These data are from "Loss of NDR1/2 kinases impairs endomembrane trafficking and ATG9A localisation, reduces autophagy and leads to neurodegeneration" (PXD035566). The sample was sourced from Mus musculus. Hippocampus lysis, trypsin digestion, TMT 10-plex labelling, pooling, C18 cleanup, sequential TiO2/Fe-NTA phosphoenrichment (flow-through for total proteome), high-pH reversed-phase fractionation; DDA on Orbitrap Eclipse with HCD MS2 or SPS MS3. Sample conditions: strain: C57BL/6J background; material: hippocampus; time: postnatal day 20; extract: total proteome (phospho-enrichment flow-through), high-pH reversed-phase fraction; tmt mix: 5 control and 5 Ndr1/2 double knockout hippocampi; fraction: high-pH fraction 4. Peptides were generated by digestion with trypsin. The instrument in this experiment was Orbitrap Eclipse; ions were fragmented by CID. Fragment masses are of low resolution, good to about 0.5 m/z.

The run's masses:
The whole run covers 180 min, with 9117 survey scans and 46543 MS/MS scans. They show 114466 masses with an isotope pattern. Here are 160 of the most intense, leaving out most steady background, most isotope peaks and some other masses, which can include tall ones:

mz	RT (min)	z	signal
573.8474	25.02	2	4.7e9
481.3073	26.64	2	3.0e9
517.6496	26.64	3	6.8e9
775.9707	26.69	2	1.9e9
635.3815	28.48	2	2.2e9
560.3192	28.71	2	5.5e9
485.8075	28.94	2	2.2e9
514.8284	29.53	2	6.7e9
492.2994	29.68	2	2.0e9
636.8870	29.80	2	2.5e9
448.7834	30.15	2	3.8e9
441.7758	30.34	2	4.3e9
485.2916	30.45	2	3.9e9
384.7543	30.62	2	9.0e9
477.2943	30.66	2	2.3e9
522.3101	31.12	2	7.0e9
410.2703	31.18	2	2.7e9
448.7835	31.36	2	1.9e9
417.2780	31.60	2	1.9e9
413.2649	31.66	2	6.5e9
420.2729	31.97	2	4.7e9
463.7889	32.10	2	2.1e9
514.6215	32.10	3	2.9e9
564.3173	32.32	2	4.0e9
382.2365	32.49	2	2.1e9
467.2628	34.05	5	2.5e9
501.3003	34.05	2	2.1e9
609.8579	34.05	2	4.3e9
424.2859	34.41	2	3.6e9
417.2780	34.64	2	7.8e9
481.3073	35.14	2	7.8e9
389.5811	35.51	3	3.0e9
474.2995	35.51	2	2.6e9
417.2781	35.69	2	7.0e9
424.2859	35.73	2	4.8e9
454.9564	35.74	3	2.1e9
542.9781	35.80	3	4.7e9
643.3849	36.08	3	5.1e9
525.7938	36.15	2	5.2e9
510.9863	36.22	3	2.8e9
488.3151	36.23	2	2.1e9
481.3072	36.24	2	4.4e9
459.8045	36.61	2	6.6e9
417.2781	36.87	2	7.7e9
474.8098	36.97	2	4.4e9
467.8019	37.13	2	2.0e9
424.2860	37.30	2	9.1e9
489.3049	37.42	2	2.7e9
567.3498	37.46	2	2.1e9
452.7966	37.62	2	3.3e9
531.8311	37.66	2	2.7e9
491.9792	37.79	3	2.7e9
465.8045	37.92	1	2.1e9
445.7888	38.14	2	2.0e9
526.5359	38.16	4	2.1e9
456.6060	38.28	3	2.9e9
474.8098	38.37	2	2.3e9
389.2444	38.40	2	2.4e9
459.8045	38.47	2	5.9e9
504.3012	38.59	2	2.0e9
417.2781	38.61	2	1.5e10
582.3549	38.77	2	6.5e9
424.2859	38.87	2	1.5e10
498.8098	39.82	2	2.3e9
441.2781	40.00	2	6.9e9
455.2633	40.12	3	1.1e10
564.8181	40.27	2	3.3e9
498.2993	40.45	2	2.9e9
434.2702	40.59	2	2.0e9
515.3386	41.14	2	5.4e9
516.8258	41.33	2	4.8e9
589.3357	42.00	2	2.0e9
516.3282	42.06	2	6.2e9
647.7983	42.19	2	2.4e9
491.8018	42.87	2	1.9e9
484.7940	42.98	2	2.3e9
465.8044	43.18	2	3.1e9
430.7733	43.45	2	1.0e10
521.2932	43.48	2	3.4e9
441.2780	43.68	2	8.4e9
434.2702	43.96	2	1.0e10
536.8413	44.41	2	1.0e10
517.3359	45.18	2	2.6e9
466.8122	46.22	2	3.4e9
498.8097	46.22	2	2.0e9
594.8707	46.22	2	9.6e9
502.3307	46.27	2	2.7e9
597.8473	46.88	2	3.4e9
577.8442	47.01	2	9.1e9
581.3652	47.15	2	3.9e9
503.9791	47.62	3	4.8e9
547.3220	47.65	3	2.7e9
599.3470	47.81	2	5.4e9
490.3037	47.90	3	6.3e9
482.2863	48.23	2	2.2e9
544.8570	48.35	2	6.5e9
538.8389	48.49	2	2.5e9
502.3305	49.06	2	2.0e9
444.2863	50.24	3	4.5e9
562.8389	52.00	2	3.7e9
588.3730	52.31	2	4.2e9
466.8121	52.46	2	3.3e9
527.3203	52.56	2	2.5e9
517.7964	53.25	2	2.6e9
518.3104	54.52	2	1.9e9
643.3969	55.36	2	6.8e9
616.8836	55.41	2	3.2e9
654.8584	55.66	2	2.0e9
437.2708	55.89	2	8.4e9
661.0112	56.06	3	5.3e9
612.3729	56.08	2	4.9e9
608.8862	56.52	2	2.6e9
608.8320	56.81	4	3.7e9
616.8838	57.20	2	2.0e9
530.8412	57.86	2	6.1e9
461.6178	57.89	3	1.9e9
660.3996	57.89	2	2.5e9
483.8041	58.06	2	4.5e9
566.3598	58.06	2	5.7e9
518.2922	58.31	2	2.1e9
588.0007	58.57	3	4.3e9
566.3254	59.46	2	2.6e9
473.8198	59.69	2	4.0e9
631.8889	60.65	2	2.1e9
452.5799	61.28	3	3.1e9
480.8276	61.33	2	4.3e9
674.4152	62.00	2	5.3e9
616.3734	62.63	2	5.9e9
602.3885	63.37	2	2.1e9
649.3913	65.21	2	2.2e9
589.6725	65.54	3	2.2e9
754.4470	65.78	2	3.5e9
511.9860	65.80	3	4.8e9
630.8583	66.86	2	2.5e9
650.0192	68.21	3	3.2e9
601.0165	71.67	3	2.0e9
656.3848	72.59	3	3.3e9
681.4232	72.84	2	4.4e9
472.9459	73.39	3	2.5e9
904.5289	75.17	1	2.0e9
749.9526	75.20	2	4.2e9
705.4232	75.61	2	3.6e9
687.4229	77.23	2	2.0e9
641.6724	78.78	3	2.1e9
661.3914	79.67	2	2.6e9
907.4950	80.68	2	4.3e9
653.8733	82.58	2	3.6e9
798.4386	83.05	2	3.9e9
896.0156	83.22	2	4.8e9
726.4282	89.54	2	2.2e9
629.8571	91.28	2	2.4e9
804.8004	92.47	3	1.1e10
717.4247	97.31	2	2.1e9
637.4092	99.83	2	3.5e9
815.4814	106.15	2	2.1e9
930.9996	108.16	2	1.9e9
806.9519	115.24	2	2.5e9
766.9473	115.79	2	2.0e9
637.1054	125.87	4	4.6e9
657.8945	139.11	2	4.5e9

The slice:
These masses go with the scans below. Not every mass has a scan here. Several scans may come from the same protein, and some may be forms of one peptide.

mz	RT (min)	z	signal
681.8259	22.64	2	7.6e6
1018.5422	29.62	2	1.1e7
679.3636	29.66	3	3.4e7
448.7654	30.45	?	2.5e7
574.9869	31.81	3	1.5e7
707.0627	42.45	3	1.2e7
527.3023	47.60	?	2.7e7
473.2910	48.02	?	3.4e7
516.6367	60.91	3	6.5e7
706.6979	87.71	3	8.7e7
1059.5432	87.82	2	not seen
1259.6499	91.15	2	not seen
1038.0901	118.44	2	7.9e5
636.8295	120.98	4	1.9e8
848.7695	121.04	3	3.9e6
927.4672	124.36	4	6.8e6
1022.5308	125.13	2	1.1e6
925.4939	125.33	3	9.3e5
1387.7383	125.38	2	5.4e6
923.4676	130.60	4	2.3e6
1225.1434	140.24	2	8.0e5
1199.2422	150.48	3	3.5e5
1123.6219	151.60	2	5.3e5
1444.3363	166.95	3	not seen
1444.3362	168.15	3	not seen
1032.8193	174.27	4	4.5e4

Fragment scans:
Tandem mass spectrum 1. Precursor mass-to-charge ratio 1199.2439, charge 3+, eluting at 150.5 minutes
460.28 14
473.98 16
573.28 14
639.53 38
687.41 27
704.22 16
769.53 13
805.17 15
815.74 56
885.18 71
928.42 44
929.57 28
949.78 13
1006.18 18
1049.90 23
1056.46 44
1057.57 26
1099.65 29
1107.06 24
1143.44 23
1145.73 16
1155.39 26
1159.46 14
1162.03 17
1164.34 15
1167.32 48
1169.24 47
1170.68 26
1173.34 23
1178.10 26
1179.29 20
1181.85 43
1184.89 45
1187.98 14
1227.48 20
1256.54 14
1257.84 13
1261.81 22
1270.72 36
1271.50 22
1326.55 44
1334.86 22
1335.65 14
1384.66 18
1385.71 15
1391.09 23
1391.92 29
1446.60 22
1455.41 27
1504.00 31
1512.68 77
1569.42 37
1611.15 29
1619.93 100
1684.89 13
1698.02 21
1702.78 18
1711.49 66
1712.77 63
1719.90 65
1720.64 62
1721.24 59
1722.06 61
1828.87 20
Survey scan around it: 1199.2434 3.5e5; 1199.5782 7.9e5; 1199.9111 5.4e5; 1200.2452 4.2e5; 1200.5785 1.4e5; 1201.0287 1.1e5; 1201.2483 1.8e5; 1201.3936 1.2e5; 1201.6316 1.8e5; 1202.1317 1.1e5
Ion assignments: 473.98 = y7 2+; 639.53 = y10 2+ +TTE; 769.53 = y12 2+ +ME; 885.18 = y14 2+ +C(cam)A; 949.78 = y15 2+ +E; 1006.18 = y16 2+ +L; 1049.90 = y17 2+ +S; 1170.68 = y19 2+ +QN; 1227.48 = y20 2+ +L; 1270.72 = y21 2+ +S; 1334.86 = y22 2+ +Q; 1391.09 = y23 2+ +L; 1455.41 = y24 2+ +Q; 1512.68 = y25 2+ +N; 460.28 = b2 +(tmt)-ET; 573.28 = b3 +L; 687.41 = b4 +N; 928.42 = b6 +QL; 1056.46 = b7 +Q; 1143.44 = b8 +S; 1256.54 = b9 +L; 1384.66 = b10 +Q; 1711.49 = b27 2+; 1159.46 = y9-NH3; 929.57 = b6 iso1; 1057.57 = b7 iso1; 1385.71 = b10 iso1
First choice: (tmt)-ETLNQLQSLQNSLEC(cam)AMETTEEQTRQER [secure]
Protein: N-terminal EF-hand calcium-binding protein 1 (Necab1, Q8BG18)

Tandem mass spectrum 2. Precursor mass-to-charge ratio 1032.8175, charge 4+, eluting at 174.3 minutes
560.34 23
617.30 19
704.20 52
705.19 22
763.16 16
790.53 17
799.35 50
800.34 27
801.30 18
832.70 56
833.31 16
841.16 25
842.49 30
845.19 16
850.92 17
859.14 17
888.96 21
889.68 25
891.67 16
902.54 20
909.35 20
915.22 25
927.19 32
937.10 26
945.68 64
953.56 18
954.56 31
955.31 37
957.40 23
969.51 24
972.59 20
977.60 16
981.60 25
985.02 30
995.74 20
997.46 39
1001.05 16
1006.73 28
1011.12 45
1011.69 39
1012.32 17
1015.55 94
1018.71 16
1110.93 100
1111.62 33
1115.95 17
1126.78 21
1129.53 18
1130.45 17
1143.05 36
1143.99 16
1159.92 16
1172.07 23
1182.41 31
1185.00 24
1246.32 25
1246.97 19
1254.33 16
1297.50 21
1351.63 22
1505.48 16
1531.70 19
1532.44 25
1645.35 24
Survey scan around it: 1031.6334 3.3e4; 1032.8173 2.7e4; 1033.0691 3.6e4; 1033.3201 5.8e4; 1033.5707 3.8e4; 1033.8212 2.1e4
Ion assignments: 560.34 = y3 +PSK(tmt); 617.30 = y4 +G; 704.20 = y5 +S; 841.16 = y6 +H; 954.56 = y7 +L; 1110.93 = y29 3+; 799.35 = b5; 832.70 = b13 2+; 888.96 = b14 2+ +I; 1246.32 = b21 2+; 1351.63 = b23-H2O 2+; 1531.70 = b12-NH3 or b26 2+; 705.19 = y5 iso1; 800.34 = b5 iso1
First choice: (tmt)-DILIDPIRVVQGDIGEANEDVTQIVEILHSGPSK(tmt) [probable]
Protein: ATP-dependent RNA helicase DDX42 (Ddx42, Q810A7)

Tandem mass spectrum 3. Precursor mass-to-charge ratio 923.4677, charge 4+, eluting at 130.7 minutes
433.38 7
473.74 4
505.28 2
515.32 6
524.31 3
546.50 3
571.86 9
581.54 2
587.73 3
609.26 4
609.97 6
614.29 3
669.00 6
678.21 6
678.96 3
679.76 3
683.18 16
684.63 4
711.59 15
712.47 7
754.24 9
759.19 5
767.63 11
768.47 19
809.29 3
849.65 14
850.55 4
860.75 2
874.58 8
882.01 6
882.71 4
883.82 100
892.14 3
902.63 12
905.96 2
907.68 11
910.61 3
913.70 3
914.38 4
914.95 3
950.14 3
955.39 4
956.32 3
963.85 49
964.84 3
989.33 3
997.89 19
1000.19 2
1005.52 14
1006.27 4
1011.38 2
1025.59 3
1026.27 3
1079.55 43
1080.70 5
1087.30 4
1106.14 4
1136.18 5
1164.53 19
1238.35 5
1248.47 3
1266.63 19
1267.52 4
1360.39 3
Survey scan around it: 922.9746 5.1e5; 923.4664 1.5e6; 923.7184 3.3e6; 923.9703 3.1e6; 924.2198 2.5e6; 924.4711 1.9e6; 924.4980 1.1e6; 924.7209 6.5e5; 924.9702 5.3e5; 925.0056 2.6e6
Ion assignments: 433.38 = y2 +GK(tmt); 546.50 = y3 +L; 910.61 = y6 +NIH; 883.82 = y14 2+; 997.89 = y16 2+ +EV; 1079.55 = y17 2+ +Y; 1164.53 = y19 2+ +GI; 1266.63 = y21 2+ +GF; 1005.52 = y25 3+; 678.21 = b4; 809.29 = b5 +M; 711.59 = b11 2+; 767.63 = b12 2+ +I; 849.65 = b13 2+ +Y; 963.85 = b15 2+ +EV; 571.86 = b8-H2O 2+; 683.18 = y4 or b10 2+
First choice: (tmt)-M(ox)GEDMHTIGFGIYEVPEELTGQTNIHLGK(tmt) [probable] or (tmt)-MGEDM(ox)HTIGFGIYEVPEELTGQTNIHLGK(tmt) [outside chance]
Localization is not certain.
Protein: Calpain-2 catalytic subunit (Capn2, O08529)

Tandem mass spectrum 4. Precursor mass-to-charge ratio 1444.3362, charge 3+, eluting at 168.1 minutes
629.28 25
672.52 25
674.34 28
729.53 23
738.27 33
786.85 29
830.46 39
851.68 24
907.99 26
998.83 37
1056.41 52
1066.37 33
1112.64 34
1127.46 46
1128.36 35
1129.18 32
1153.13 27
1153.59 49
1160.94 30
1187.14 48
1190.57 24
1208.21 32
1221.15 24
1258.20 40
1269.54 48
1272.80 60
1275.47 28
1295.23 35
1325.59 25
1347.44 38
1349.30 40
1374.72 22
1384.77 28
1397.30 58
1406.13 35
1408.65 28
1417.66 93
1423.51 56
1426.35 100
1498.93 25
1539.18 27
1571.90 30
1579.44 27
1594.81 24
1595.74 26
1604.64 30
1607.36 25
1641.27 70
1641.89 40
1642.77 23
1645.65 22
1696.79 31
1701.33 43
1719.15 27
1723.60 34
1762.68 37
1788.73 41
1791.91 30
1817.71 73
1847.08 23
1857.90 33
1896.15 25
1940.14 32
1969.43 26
Ion assignments: 738.27 = y6; 1417.66 = y25 2+; 729.53 = b5; 1056.41 = b8 +PTE; 1127.46 = b9 +A; 1423.51 = b25 2+; 1723.60 = b30 2+; 1221.15 = y22-H2O 2+; 1408.65 = y25-H2O 2+; 1594.81 = b13-H2O; 1595.74 = b13-NH3; 1258.20 = y10 or b21 2+; 1128.36 = b9 iso1
First choice: (tmt)-SLGQNPTEAELQDM(ox)INEVDADGNGTIDFPEFLTMM(ox)AR [outside chance] or (tmt)-SLGQNPTEAELQDM(ox)INEVDADGNGTIDFPEFLTM(ox)MAR [outside chance] or (tmt)-SLGQNPTEAELQDMINEVDADGNGTIDFPEFLTM(ox)M(ox)AR [outside chance]
Localization is not certain.
Protein: Calmodulin-1 (Calm1, P0DP26), if the peptide is right

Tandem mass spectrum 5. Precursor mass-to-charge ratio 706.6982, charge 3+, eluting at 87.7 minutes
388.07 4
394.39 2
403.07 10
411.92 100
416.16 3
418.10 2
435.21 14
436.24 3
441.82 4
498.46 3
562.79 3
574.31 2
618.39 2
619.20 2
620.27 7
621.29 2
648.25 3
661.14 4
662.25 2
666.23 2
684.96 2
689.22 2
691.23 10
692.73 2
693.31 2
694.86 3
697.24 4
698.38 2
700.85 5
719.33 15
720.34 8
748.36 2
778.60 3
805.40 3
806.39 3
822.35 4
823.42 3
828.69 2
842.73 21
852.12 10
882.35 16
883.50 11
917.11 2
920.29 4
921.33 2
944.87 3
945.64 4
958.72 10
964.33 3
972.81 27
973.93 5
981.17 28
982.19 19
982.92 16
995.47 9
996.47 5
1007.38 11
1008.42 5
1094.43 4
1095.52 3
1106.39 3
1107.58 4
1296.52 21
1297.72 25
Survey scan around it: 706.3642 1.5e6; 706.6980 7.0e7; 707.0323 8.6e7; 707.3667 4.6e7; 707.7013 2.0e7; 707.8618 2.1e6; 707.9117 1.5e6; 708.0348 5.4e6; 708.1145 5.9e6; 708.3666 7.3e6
Ion assignments: 435.21 = y3 +PYR; 822.35 = y7; 411.92 = y7 2+; 852.12 = y15 2+; 416.16 = b2 +(tmt)-GE; 620.27 = b4 +FG; 719.33 = b5 +V; 882.35 = b6 +Y; 995.47 = b7 +L; 1094.43 = b8 +V; 1296.52 = b10 +SD; 972.81 = b16 2+; 805.40 = y7-NH3; 1007.38 = y9-NH3; 691.23 = y12-H2O 2+ or a5; 842.73 = b14 2+ or y15-H2O 2+; 436.24 = y3 iso1; 621.29 = b4 iso1; 720.34 = b5 iso1; 883.50 = b6 iso1; 996.47 = b7 iso1; 1008.42 = y9-NH3 iso1; 1095.52 = b8 iso1
First choice: (tmt)-GEFGVYLVSDGSSRPYR [secure]
Protein: NADH dehydrogenase [ubiquinone] iron-sulfur protein 2, mitochondrial (Ndufs2, Q91WD5)

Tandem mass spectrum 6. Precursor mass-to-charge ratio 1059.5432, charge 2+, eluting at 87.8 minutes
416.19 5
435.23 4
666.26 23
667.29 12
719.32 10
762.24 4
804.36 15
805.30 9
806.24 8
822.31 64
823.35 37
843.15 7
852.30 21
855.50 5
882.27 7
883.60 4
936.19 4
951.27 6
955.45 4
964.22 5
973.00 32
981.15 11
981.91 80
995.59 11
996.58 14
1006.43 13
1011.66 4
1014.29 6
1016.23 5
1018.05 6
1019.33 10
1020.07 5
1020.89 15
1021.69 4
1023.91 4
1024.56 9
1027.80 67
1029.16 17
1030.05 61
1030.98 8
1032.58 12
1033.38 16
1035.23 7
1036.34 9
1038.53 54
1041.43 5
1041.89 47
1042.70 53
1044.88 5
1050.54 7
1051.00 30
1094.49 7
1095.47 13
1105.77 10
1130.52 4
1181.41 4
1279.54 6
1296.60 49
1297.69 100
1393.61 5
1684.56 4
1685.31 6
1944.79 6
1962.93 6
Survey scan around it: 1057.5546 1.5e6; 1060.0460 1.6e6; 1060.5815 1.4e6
Same neutral mass as scan 5, in a different charge state and at about the same time. Recurring here: that scan's b5, b6, b7, b8, b10, y3, y7 and y15 2+.
Ion assignments: 435.23 = y3 +PYR; 822.31 = y7; 1024.56 = y9 +SD; 852.30 = y15 2+; 416.19 = b2 +(tmt)-GE; 719.32 = b5 +FGV; 882.27 = b6 +Y; 995.59 = b7 +L; 1094.49 = b8 +V; 1181.41 = b9 +S; 1296.60 = b10 +D; 804.36 = y7-H2O; 1006.43 = y9-H2O; 1050.54 = prec-H2O 2+; 805.30 = y7-H2O iso1; 823.35 = y7 iso1
First choice: (tmt)-GEFGVYLVSDGSSRPYR [secure]
Protein: NADH dehydrogenase [ubiquinone] iron-sulfur protein 2, mitochondrial (Ndufs2, Q91WD5)

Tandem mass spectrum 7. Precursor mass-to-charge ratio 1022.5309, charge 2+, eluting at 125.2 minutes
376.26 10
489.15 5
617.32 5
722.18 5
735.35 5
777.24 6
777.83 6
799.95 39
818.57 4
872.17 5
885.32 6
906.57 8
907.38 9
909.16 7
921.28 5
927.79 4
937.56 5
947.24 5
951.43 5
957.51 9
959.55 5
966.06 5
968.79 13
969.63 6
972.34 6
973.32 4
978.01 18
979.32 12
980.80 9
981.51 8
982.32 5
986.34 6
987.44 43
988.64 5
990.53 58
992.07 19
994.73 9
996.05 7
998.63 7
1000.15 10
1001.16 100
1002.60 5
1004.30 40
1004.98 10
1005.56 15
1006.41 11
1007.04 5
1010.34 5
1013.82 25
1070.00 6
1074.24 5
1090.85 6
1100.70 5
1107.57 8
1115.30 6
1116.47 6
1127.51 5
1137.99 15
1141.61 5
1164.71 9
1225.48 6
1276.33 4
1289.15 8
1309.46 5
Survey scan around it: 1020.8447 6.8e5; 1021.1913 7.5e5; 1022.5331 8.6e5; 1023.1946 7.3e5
Ion assignments: -
First choice: none found

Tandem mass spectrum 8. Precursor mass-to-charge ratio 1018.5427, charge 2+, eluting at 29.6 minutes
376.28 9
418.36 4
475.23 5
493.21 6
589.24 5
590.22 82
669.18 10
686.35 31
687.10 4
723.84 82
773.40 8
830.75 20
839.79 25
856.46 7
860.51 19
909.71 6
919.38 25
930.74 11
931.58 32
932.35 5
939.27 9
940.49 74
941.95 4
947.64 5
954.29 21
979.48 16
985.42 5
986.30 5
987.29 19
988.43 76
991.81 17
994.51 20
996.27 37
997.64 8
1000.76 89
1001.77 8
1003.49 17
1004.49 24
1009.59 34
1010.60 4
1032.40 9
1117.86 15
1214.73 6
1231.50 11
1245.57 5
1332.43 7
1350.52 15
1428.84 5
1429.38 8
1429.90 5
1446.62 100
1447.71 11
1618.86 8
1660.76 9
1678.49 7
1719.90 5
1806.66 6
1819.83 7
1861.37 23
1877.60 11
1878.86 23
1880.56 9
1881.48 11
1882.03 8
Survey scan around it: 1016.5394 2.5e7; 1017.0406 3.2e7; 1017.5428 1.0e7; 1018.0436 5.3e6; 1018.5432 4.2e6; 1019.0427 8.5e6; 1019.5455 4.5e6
Ion assignments: 376.28 = y1 +K(tmt); 589.24 = y3 +GR; 686.35 = y4 +P; 773.40 = y5 +S; 947.64 = y7 +SS; 1004.49 = y8 +G; 1231.50 = y10 +NL; 1446.62 = y12 +SQ; 723.84 = y12 2+; 1618.86 = y14 +GD; 1719.90 = y15 +T; 418.36 = b2 +(tmt)-ST; 475.23 = b3 +G; 590.22 = b4 +D; 919.38 = b7 +SQN; 1032.40 = b8 +L; 1350.52 = b12; 1660.76 = b15 +PGR; 830.75 = b15 2+; 1214.73 = y10-NH3; 1428.84 = y12-H2O; 1245.57 = b11-H2O; 1332.43 = b12-H2O; 860.51 = y6 or y15 2+; 1009.59 = prec-H2O 2+
First choice: (tmt)-STGDSQNLGSSSPGRK(tmt) [secure]
Protein: Growth arrest-specific protein 7 (Gas7, Q60780)

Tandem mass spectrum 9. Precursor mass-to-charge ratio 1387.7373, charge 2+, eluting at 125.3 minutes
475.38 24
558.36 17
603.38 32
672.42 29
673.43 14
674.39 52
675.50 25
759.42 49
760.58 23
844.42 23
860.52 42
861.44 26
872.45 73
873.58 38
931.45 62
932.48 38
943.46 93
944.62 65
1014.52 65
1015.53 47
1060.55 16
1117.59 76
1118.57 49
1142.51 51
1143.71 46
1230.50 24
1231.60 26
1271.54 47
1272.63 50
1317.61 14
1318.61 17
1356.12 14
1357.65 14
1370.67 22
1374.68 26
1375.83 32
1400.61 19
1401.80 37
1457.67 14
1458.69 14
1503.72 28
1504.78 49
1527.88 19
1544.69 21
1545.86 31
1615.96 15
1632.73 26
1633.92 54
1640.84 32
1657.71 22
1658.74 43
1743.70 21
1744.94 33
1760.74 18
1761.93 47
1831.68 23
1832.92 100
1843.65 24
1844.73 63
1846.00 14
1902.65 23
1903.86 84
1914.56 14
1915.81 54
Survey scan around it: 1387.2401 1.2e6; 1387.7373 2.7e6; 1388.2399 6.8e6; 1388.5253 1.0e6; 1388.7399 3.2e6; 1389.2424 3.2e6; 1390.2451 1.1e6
Ion assignments: 475.38 = y2 +VK(tmt); 603.38 = y3 +Q; 674.39 = y4 +A; 860.52 = y5 +W; 931.45 = y6 +A; 1060.55 = y7 +E; 1117.59 = y8 +G; 1317.61 = y10 +SL; 1374.68 = y11 +G; 1503.72 = y12 +E; 1632.73 = y13 +E; 1760.74 = y14 +Q; 558.36 = b3 +(tmt)-LSQ; 672.42 = b4 +N; 759.42 = b5 +S; 872.45 = b6 +L; 943.46 = b7 +A; 1014.52 = b8 +A; 1142.51 = b9 +Q; 1271.54 = b10 +E; 1400.61 = b11 +E; 1457.67 = b12 +G; 1544.69 = b13 +S; 1657.71 = b14 +L; 1357.65 = y11-NH3; 844.42 = a6; 673.43 = b4 iso1; 675.50 = y4 iso1; 760.58 = b5 iso1; 861.44 = y5 iso1; 873.58 = b6 iso1; 932.48 = y6 iso1; 944.62 = b7 iso1; 1015.53 = b8 iso1; 1118.57 = y8 iso1; 1458.69 = b12 iso1
First choice: (tmt)-LSQNSLAAQEEGSLGEAWAQVK(tmt) [secure]
Protein: Growth arrest-specific protein 7 (Gas7, Q60780)

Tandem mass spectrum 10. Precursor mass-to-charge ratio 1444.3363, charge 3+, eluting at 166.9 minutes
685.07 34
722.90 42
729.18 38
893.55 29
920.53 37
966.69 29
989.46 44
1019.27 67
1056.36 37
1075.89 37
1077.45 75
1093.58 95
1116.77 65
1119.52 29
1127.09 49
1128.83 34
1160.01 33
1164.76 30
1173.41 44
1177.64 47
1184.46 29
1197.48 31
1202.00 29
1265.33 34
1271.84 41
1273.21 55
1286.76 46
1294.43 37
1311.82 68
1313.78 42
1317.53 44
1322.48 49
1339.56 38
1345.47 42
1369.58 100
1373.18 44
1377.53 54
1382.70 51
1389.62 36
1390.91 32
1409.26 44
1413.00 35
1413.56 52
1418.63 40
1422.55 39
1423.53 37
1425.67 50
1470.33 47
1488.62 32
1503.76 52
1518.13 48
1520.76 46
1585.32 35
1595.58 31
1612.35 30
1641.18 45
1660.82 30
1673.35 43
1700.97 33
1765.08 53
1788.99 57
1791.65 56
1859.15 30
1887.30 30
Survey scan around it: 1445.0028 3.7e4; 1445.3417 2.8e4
Ion assignments: 1127.09 = y9; 1116.77 = y20 2+; 1294.43 = y23 2+ +INE; 1859.15 = y33 2+; 729.18 = b5; 1056.36 = b8 +PTE; 1369.58 = b11 +AEL; 1612.35 = b13 +QD; 1788.99 = b31 2+; 1184.46 = b20-NH3 2+ or b20-H2O 2+
First choice: (tmt)-SLGQNPTEAELQDMINEVDADGNGTIDFPEFLTM(ox)M(ox)AR [probable]
Protein: Calmodulin-1 (Calm1, P0DP26)

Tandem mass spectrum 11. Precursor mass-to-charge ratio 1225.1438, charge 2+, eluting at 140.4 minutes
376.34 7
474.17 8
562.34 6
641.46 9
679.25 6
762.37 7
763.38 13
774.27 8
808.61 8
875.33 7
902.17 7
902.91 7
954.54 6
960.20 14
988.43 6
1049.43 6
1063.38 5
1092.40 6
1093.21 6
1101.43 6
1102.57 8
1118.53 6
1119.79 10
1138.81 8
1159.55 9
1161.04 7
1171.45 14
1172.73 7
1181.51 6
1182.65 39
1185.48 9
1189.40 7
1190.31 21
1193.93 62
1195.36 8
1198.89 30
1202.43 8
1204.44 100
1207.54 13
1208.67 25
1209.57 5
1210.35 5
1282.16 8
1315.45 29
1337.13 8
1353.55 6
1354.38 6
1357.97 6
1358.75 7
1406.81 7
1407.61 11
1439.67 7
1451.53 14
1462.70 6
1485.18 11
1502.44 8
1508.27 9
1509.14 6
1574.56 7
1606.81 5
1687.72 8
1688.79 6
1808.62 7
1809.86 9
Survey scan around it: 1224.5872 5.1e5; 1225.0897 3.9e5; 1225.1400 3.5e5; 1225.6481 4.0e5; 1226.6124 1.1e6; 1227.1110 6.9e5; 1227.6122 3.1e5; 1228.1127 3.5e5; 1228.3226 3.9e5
Ion assignments: 376.34 = y1 +K(tmt); 562.34 = y3 +EG; 474.17 = b2 +(tmt)-ED; 875.33 = b6; 988.43 = b7 +L; 1101.43 = b8 +L
First choice: (tmt)-EDLGAC(cam)LLQSAC(cam)VLQEGK(tmt) [favoured]
Protein: Cytochrome c oxidase assembly factor 5 (Coa5, Q99M07), if the peptide is right

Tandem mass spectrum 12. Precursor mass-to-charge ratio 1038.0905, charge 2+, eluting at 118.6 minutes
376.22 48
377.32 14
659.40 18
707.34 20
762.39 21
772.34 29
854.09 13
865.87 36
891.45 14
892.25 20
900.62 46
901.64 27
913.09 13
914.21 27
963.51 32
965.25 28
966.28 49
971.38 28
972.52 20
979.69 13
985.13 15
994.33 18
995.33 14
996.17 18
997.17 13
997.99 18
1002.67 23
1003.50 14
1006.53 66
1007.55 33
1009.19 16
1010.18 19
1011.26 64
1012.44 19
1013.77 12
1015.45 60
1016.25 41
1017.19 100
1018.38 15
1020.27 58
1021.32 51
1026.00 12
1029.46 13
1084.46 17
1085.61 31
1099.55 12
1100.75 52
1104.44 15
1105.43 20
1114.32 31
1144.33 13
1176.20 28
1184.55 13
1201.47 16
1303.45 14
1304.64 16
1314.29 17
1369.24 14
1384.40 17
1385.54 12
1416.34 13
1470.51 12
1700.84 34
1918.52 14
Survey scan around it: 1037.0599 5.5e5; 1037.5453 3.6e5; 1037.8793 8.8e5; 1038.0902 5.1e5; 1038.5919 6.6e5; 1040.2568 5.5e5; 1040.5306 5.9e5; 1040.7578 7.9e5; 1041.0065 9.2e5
Ion assignments: 376.22 = y1 +K(tmt); 762.39 = y5; 891.45 = y6 +E; 1104.44 = y9 +AAA; 1303.45 = y11 +QA; 659.40 = b4; 772.34 = b5 +L; 900.62 = b6 +Q; 971.38 = b7 +A; 1184.55 = b10 +AAA; 377.32 = y1 iso1; 901.64 = b6 iso1; 972.52 = b7 iso1
First choice: (tmt)-STQLLQAAAAEASLN(deam)K(tmt) [probable]
Protein: AP2-associated protein kinase 1 (Aak1, Q3UHJ0)

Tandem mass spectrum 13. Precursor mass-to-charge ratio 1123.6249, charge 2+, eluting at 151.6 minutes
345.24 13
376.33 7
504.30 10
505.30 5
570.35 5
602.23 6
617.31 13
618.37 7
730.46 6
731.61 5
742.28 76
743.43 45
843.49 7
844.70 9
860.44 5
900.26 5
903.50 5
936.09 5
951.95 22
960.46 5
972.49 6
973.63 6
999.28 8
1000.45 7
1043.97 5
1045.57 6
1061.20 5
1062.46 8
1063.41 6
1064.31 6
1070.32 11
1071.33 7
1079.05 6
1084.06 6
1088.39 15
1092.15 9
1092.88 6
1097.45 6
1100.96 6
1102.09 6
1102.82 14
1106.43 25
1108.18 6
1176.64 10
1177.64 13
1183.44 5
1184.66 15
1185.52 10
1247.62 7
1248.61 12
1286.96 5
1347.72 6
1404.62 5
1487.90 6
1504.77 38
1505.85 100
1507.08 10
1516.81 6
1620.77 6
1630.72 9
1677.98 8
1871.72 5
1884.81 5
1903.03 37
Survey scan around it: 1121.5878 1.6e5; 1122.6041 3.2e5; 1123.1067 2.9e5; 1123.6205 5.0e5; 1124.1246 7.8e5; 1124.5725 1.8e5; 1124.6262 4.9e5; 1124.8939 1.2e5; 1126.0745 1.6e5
Ion assignments: 376.33 = y1 +K(tmt); 504.30 = y2 +Q; 617.31 = y3 +L; 730.46 = y4 +L; 843.49 = y5 +L; 972.49 = y6 +E; 1176.64 = y8 +GF; 1247.62 = y9 +A; 1504.77 = y12 +GTV; 951.95 = y16 2+; 345.24 = b1 +(tmt)-D; 570.35 = b3 +PQ; 742.28 = b5 +GN(deam); 900.26 = b7 +GT; 999.28 = b8 +V; 1070.32 = b9 +A; 1516.81 = b13; 1487.90 = y12-NH3; 618.37 = y3 iso1; 743.43 = b5 iso1; 1071.33 = b9 iso1
First choice: (tmt)-DPQGN(deam)GTVAGFELLLQK(tmt) [probable]
Protein: Growth arrest-specific protein 7 (Gas7, Q60780)

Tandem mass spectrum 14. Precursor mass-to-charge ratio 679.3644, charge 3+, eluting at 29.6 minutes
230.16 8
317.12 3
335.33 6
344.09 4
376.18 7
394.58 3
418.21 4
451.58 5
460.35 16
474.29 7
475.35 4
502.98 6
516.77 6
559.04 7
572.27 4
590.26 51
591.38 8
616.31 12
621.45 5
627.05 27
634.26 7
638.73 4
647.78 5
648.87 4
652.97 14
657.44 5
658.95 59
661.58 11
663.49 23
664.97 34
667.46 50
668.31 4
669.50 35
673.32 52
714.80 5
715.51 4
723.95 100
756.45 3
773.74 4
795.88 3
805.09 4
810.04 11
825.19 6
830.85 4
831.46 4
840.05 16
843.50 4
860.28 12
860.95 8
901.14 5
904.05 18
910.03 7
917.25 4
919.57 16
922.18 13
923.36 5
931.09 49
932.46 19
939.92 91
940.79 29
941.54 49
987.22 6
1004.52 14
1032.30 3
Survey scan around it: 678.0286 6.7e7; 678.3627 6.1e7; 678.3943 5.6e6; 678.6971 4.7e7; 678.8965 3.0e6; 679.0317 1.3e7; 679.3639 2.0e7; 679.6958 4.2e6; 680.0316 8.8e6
The same neutral mass as scan 8, at another charge and at about the same time. Shared peaks include scan 8's b2, b4, b7, b15 2+, y1, y8 and y12 2+.
Ion assignments: 376.18 = y1 +K(tmt); 1004.52 = y8; 502.98 = y8 2+; 616.31 = y10 2+ +NL; 723.95 = y12 2+ +SQ; 810.04 = y14 2+ +GD; 317.12 = b1 +(tmt)-S; 418.21 = b2 +T; 590.26 = b4 +GD; 919.57 = b7 +SQN; 460.35 = b7 2+; 516.77 = b8 2+ +L; 830.85 = b15 2+; 756.45 = y5-NH3; 843.50 = y6-NH3; 860.28 = y6 or y15 2+; 673.32 = prec-H2O 3+; 591.38 = b4 iso1
First choice: (tmt)-STGDSQNLGSSSPGRK(tmt) [secure]
Protein: Growth arrest-specific protein 7 (Gas7, Q60780)

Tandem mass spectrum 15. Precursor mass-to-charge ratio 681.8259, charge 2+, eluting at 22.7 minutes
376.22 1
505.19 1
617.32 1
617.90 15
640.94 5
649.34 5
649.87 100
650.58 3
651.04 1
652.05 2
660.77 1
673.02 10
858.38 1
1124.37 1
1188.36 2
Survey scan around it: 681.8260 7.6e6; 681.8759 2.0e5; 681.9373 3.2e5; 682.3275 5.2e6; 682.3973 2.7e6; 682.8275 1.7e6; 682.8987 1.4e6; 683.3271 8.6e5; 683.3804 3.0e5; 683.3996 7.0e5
Ion assignments: 505.19 = b3 +(tmt)-M(ox)GA; 673.02 = prec-H2O 2+
First choice: (tmt)-M(ox)GAGLGHGM(ox)DR [uncertain]
Protein: Heterogeneous nuclear ribonucleoprotein M (Hnrnpm, Q9D0E1), if the peptide is right

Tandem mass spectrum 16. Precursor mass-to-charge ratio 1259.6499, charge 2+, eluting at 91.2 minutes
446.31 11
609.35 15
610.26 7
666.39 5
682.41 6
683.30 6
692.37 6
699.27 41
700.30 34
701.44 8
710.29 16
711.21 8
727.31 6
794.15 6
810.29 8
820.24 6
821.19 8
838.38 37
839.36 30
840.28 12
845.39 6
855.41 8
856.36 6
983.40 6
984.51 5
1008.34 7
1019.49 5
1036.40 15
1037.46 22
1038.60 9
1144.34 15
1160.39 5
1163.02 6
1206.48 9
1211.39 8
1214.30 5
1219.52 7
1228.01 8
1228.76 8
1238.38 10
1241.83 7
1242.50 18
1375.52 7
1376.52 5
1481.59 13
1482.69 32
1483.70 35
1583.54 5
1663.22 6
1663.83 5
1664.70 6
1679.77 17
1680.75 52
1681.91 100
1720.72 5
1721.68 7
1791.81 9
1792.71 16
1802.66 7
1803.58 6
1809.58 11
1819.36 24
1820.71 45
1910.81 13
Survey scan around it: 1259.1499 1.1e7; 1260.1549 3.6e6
Ion assignments: 699.27 = y7; 855.41 = y9 +GV; 1144.34 = y11 +C(cam)Q(deam); 1482.69 = y14 +PIQ; 1680.75 = y16 +PT; 1037.46 = y19 2+ +YTQ; 446.31 = b2 +(tmt)-SE; 609.35 = b3 +Y; 710.29 = b4 +T; 838.38 = b5 +Q; 1036.40 = b7 +PT; 1720.72 = b13; 692.37 = b4-H2O; 820.24 = b5-H2O; 821.19 = b5-NH3; 1019.49 = b7-NH3; 1802.66 = b14-NH3; 810.29 = a5; 1008.34 = a7; 1791.81 = y17-NH3 or a14; 610.26 = b3 iso1; 711.21 = b4 iso1; 1483.70 = y14 iso1; 1721.68 = b13 iso1; 1803.58 = b14-NH3 iso1
First choice: (tmt)-SEYTQPTPIQC(cam)Q(deam)GVPVALSGR [uncertain] or (tmt)-SEYTQPTPIQ(deam)C(cam)QGVPVALSGR [outside chance]
Protein: ATP-dependent RNA helicase DDX42 (Ddx42, Q810A7)

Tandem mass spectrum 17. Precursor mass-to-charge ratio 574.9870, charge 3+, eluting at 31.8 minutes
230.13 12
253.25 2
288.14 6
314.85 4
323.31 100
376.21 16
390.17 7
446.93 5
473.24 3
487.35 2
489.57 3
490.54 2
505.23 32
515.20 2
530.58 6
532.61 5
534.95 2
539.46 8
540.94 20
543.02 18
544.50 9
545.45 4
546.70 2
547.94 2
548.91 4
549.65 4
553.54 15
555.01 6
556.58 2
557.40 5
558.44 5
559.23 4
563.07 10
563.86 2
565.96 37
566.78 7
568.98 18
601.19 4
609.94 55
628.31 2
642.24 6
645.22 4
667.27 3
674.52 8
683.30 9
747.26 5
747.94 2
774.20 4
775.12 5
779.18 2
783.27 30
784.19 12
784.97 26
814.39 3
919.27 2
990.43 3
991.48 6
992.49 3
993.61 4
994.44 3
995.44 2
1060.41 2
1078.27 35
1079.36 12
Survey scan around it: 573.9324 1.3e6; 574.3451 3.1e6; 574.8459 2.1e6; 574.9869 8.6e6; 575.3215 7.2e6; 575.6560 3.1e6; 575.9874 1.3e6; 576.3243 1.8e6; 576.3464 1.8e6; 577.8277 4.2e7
Ion assignments: 376.21 = y1 +K(tmt); 323.31 = y3 2+ +LR; 609.94 = y8 2+; 390.17 = b1 +(tmt)-C(cam); 505.23 = b2 +D; 642.24 = b3 +H; 674.52 = b9 2+; 1060.41 = b7-H2O; 568.98 = prec-H2O 3+
First choice: (tmt)-C(cam)DHHIADLRK(tmt) [secure]
Protein: Growth arrest-specific protein 7 (Gas7, Q60780)

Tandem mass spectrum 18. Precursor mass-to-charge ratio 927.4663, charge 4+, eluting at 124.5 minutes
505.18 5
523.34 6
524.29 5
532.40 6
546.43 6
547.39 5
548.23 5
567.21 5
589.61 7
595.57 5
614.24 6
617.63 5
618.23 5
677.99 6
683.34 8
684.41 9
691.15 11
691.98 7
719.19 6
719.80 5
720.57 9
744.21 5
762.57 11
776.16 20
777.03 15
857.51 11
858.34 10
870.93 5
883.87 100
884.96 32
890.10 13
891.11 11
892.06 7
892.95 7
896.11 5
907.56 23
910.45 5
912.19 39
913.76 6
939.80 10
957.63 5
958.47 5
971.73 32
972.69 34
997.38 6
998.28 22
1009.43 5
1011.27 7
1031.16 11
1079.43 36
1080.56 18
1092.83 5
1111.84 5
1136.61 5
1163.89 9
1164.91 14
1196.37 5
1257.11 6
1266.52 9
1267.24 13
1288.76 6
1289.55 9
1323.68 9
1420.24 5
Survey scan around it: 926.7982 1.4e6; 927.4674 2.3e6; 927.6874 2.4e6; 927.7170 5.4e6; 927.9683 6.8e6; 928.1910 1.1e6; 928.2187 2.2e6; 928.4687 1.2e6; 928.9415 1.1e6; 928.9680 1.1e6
Relative to scan 3, the neutral mass is about 15.99 Da heavier. Recurring here: scan 3's y3, y6, y14 2+, y17 2+ and y21 2+. Moved by the same mass, divided by the ion's charge: scan 3's b13 2+ to 857.51, b15 2+ to 971.73.
Ion assignments: 546.43 = y3 +LGK(tmt); 683.34 = y4 +H; 910.45 = y6 +NI; 883.87 = y14 2+; 1079.43 = y17 2+ +YEV; 1163.89 = y19 2+ +GI; 1266.52 = y21 2+ +GF; 532.40 = b7 2+; 691.15 = b10 2+ +IGF; 776.16 = b12 2+ +GI; 857.51 = b13 2+ +Y; 971.73 = b15 2+ +EV
First choice: (tmt)-M(ox)GEDM(ox)HTIGFGIYEVPEELTGQTNIHLGK(tmt) [secure]
Protein: Calpain-2 catalytic subunit (Capn2, O08529)

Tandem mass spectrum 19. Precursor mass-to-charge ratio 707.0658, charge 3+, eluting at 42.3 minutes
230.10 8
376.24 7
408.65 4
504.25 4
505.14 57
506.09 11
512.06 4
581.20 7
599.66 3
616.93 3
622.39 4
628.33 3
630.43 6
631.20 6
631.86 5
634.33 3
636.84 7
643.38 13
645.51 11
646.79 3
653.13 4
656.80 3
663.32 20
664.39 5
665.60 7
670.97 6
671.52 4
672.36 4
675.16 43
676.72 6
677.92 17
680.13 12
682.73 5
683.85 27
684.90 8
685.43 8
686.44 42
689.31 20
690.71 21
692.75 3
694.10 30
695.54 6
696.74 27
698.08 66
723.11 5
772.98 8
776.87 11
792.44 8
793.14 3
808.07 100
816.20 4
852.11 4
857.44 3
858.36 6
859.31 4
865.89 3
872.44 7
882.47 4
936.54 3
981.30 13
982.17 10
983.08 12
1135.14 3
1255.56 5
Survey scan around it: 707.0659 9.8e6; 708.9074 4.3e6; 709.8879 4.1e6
Ion assignments: 376.24 = y1 +K(tmt); 663.32 = y4 +GTE; 634.33 = y9 2+; 690.71 = y10 2+ +I; 636.84 = b9 2+; 872.44 = b13 2+; 505.14 = y2 or b2; 808.07 = y12 2+ or b12 2+; 664.39 = y4 iso1
First choice: (tmt)-C(cam)DPHIGLLHR(me2)GTEK(tmt) [probable]
Protein: NADH dehydrogenase [ubiquinone] iron-sulfur protein 2, mitochondrial (Ndufs2, Q91WD5)

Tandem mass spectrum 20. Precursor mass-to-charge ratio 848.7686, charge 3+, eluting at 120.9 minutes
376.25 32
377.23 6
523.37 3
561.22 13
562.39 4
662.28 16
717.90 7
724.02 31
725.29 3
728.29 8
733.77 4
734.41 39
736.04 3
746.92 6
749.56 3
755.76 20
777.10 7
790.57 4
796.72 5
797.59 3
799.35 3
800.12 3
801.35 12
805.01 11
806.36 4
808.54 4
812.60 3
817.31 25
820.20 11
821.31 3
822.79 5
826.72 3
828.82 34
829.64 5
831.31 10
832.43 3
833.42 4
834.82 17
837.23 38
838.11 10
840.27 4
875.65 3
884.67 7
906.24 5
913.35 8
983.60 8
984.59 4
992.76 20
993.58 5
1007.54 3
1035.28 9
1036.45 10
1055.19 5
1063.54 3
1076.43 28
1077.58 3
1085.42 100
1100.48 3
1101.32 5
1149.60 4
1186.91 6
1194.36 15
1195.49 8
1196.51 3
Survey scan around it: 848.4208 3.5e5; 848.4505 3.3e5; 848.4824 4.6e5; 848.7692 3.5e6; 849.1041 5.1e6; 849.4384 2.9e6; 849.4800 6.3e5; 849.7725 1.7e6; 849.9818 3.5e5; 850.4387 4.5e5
Ion assignments: 376.25 = y1 +K(tmt); 755.76 = y10 2+; 820.20 = y11 2+ +E; 884.67 = y12 2+ +E; 992.76 = y14 2+ +SE; 662.28 = y14 3+; 1100.48 = y16 2+ +TD; 734.41 = y16 3+; 561.22 = b3 +(tmt)-DTD; 906.24 = b6 +SEE; 1035.28 = b7 +E; 1085.42 = b16 2+; 724.02 = b16 3+; 817.31 = b12-H2O 2+; 1076.43 = b16-NH3 2+ or b16-H2O 2+; 377.23 = y1 iso1; 562.39 = b3 iso1
First choice: (tmt)-DTDSEEEIREAFRVFDK(tmt) [probable]
Protein: Calmodulin-1 (Calm1, P0DP26) (or a close relative)

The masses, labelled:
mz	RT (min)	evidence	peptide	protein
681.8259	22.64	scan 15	(tmt)-M(ox)GAGLGHGM(ox)DR (uncertain)	Hnrnpm, if the peptide is right
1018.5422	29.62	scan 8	(tmt)-STGDSQNLGSSSPGRK(tmt)	Gas7
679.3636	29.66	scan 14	(tmt)-STGDSQNLGSSSPGRK(tmt)	Gas7
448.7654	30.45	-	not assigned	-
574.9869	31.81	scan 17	(tmt)-C(cam)DHHIADLRK(tmt)	Gas7
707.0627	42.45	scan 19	(tmt)-C(cam)DPHIGLLHR(me2)GTEK(tmt)	Ndufs2
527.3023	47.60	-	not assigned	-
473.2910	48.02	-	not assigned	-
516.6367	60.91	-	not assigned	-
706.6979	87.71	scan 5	(tmt)-GEFGVYLVSDGSSRPYR	Ndufs2
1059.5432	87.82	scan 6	(tmt)-GEFGVYLVSDGSSRPYR	Ndufs2
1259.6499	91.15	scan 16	(tmt)-SEYTQPTPIQC(cam)Q(deam)GVPVALSGR (uncertain)	Ddx42
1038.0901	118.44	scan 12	(tmt)-STQLLQAAAAEASLN(deam)K(tmt)	Aak1
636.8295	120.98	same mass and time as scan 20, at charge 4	(tmt)-DTDSEEEIREAFRVFDK(tmt)	Calm1 (or a close relative)
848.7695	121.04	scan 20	(tmt)-DTDSEEEIREAFRVFDK(tmt)	Calm1 (or a close relative)
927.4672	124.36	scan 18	(tmt)-M(ox)GEDM(ox)HTIGFGIYEVPEELTGQTNIHLGK(tmt)	Capn2
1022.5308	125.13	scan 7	not assigned	-
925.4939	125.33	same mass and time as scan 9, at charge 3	(tmt)-LSQNSLAAQEEGSLGEAWAQVK(tmt)	Gas7
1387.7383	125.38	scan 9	(tmt)-LSQNSLAAQEEGSLGEAWAQVK(tmt)	Gas7
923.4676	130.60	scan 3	(tmt)-M(ox)GEDMHTIGFGIYEVPEELTGQTNIHLGK(tmt) (site uncertain)	Capn2
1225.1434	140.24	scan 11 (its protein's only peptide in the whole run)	(tmt)-EDLGAC(cam)LLQSAC(cam)VLQEGK(tmt) (uncertain)	Coa5, if the peptide is right (rests on one peptide)
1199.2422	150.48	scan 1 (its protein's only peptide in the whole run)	(tmt)-ETLNQLQSLQNSLEC(cam)AMETTEEQTRQER	Necab1 (rests on one peptide)
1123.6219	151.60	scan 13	(tmt)-DPQGN(deam)GTVAGFELLLQK(tmt)	Gas7
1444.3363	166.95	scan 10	(tmt)-SLGQNPTEAELQDMINEVDADGNGTIDFPEFLTM(ox)M(ox)AR	Calm1
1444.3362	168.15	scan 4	(tmt)-SLGQNPTEAELQDM(ox)INEVDADGNGTIDFPEFLTMM(ox)AR (only a guess)	Calm1, if the peptide is right
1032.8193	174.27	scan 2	(tmt)-DILIDPIRVVQGDIGEANEDVTQIVEILHSGPSK(tmt)	Ddx42

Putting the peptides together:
- Scans 2 and 16: 2 peptides of ATP-dependent RNA helicase DDX42 (Ddx42, Q810A7). These scans cover residues 271-291 and 451-484 of its 929 residues.
- Scans 5, 6 and 19: 2 peptides of NADH dehydrogenase [ubiquinone] iron-sulfur protein 2, mitochondrial (Ndufs2, Q91WD5). These scans cover residues 109-122 and 405-421 of its 463 residues.
- Scans 8, 9, 13, 14 and 17: 4 peptides of Growth arrest-specific protein 7 (Gas7, Q60780). These scans cover residues 97-112, 155-171, 203-224 and 263-272 of its 421 residues.
- Scans 10 and 20: 2 peptides of Calmodulin-1 (Calm1, P0DP26). These scans cover residues 39-75 and 79-95 of its 149 residues. 1 of the peptides could also come from a close relative. Scan 4 may belong here too.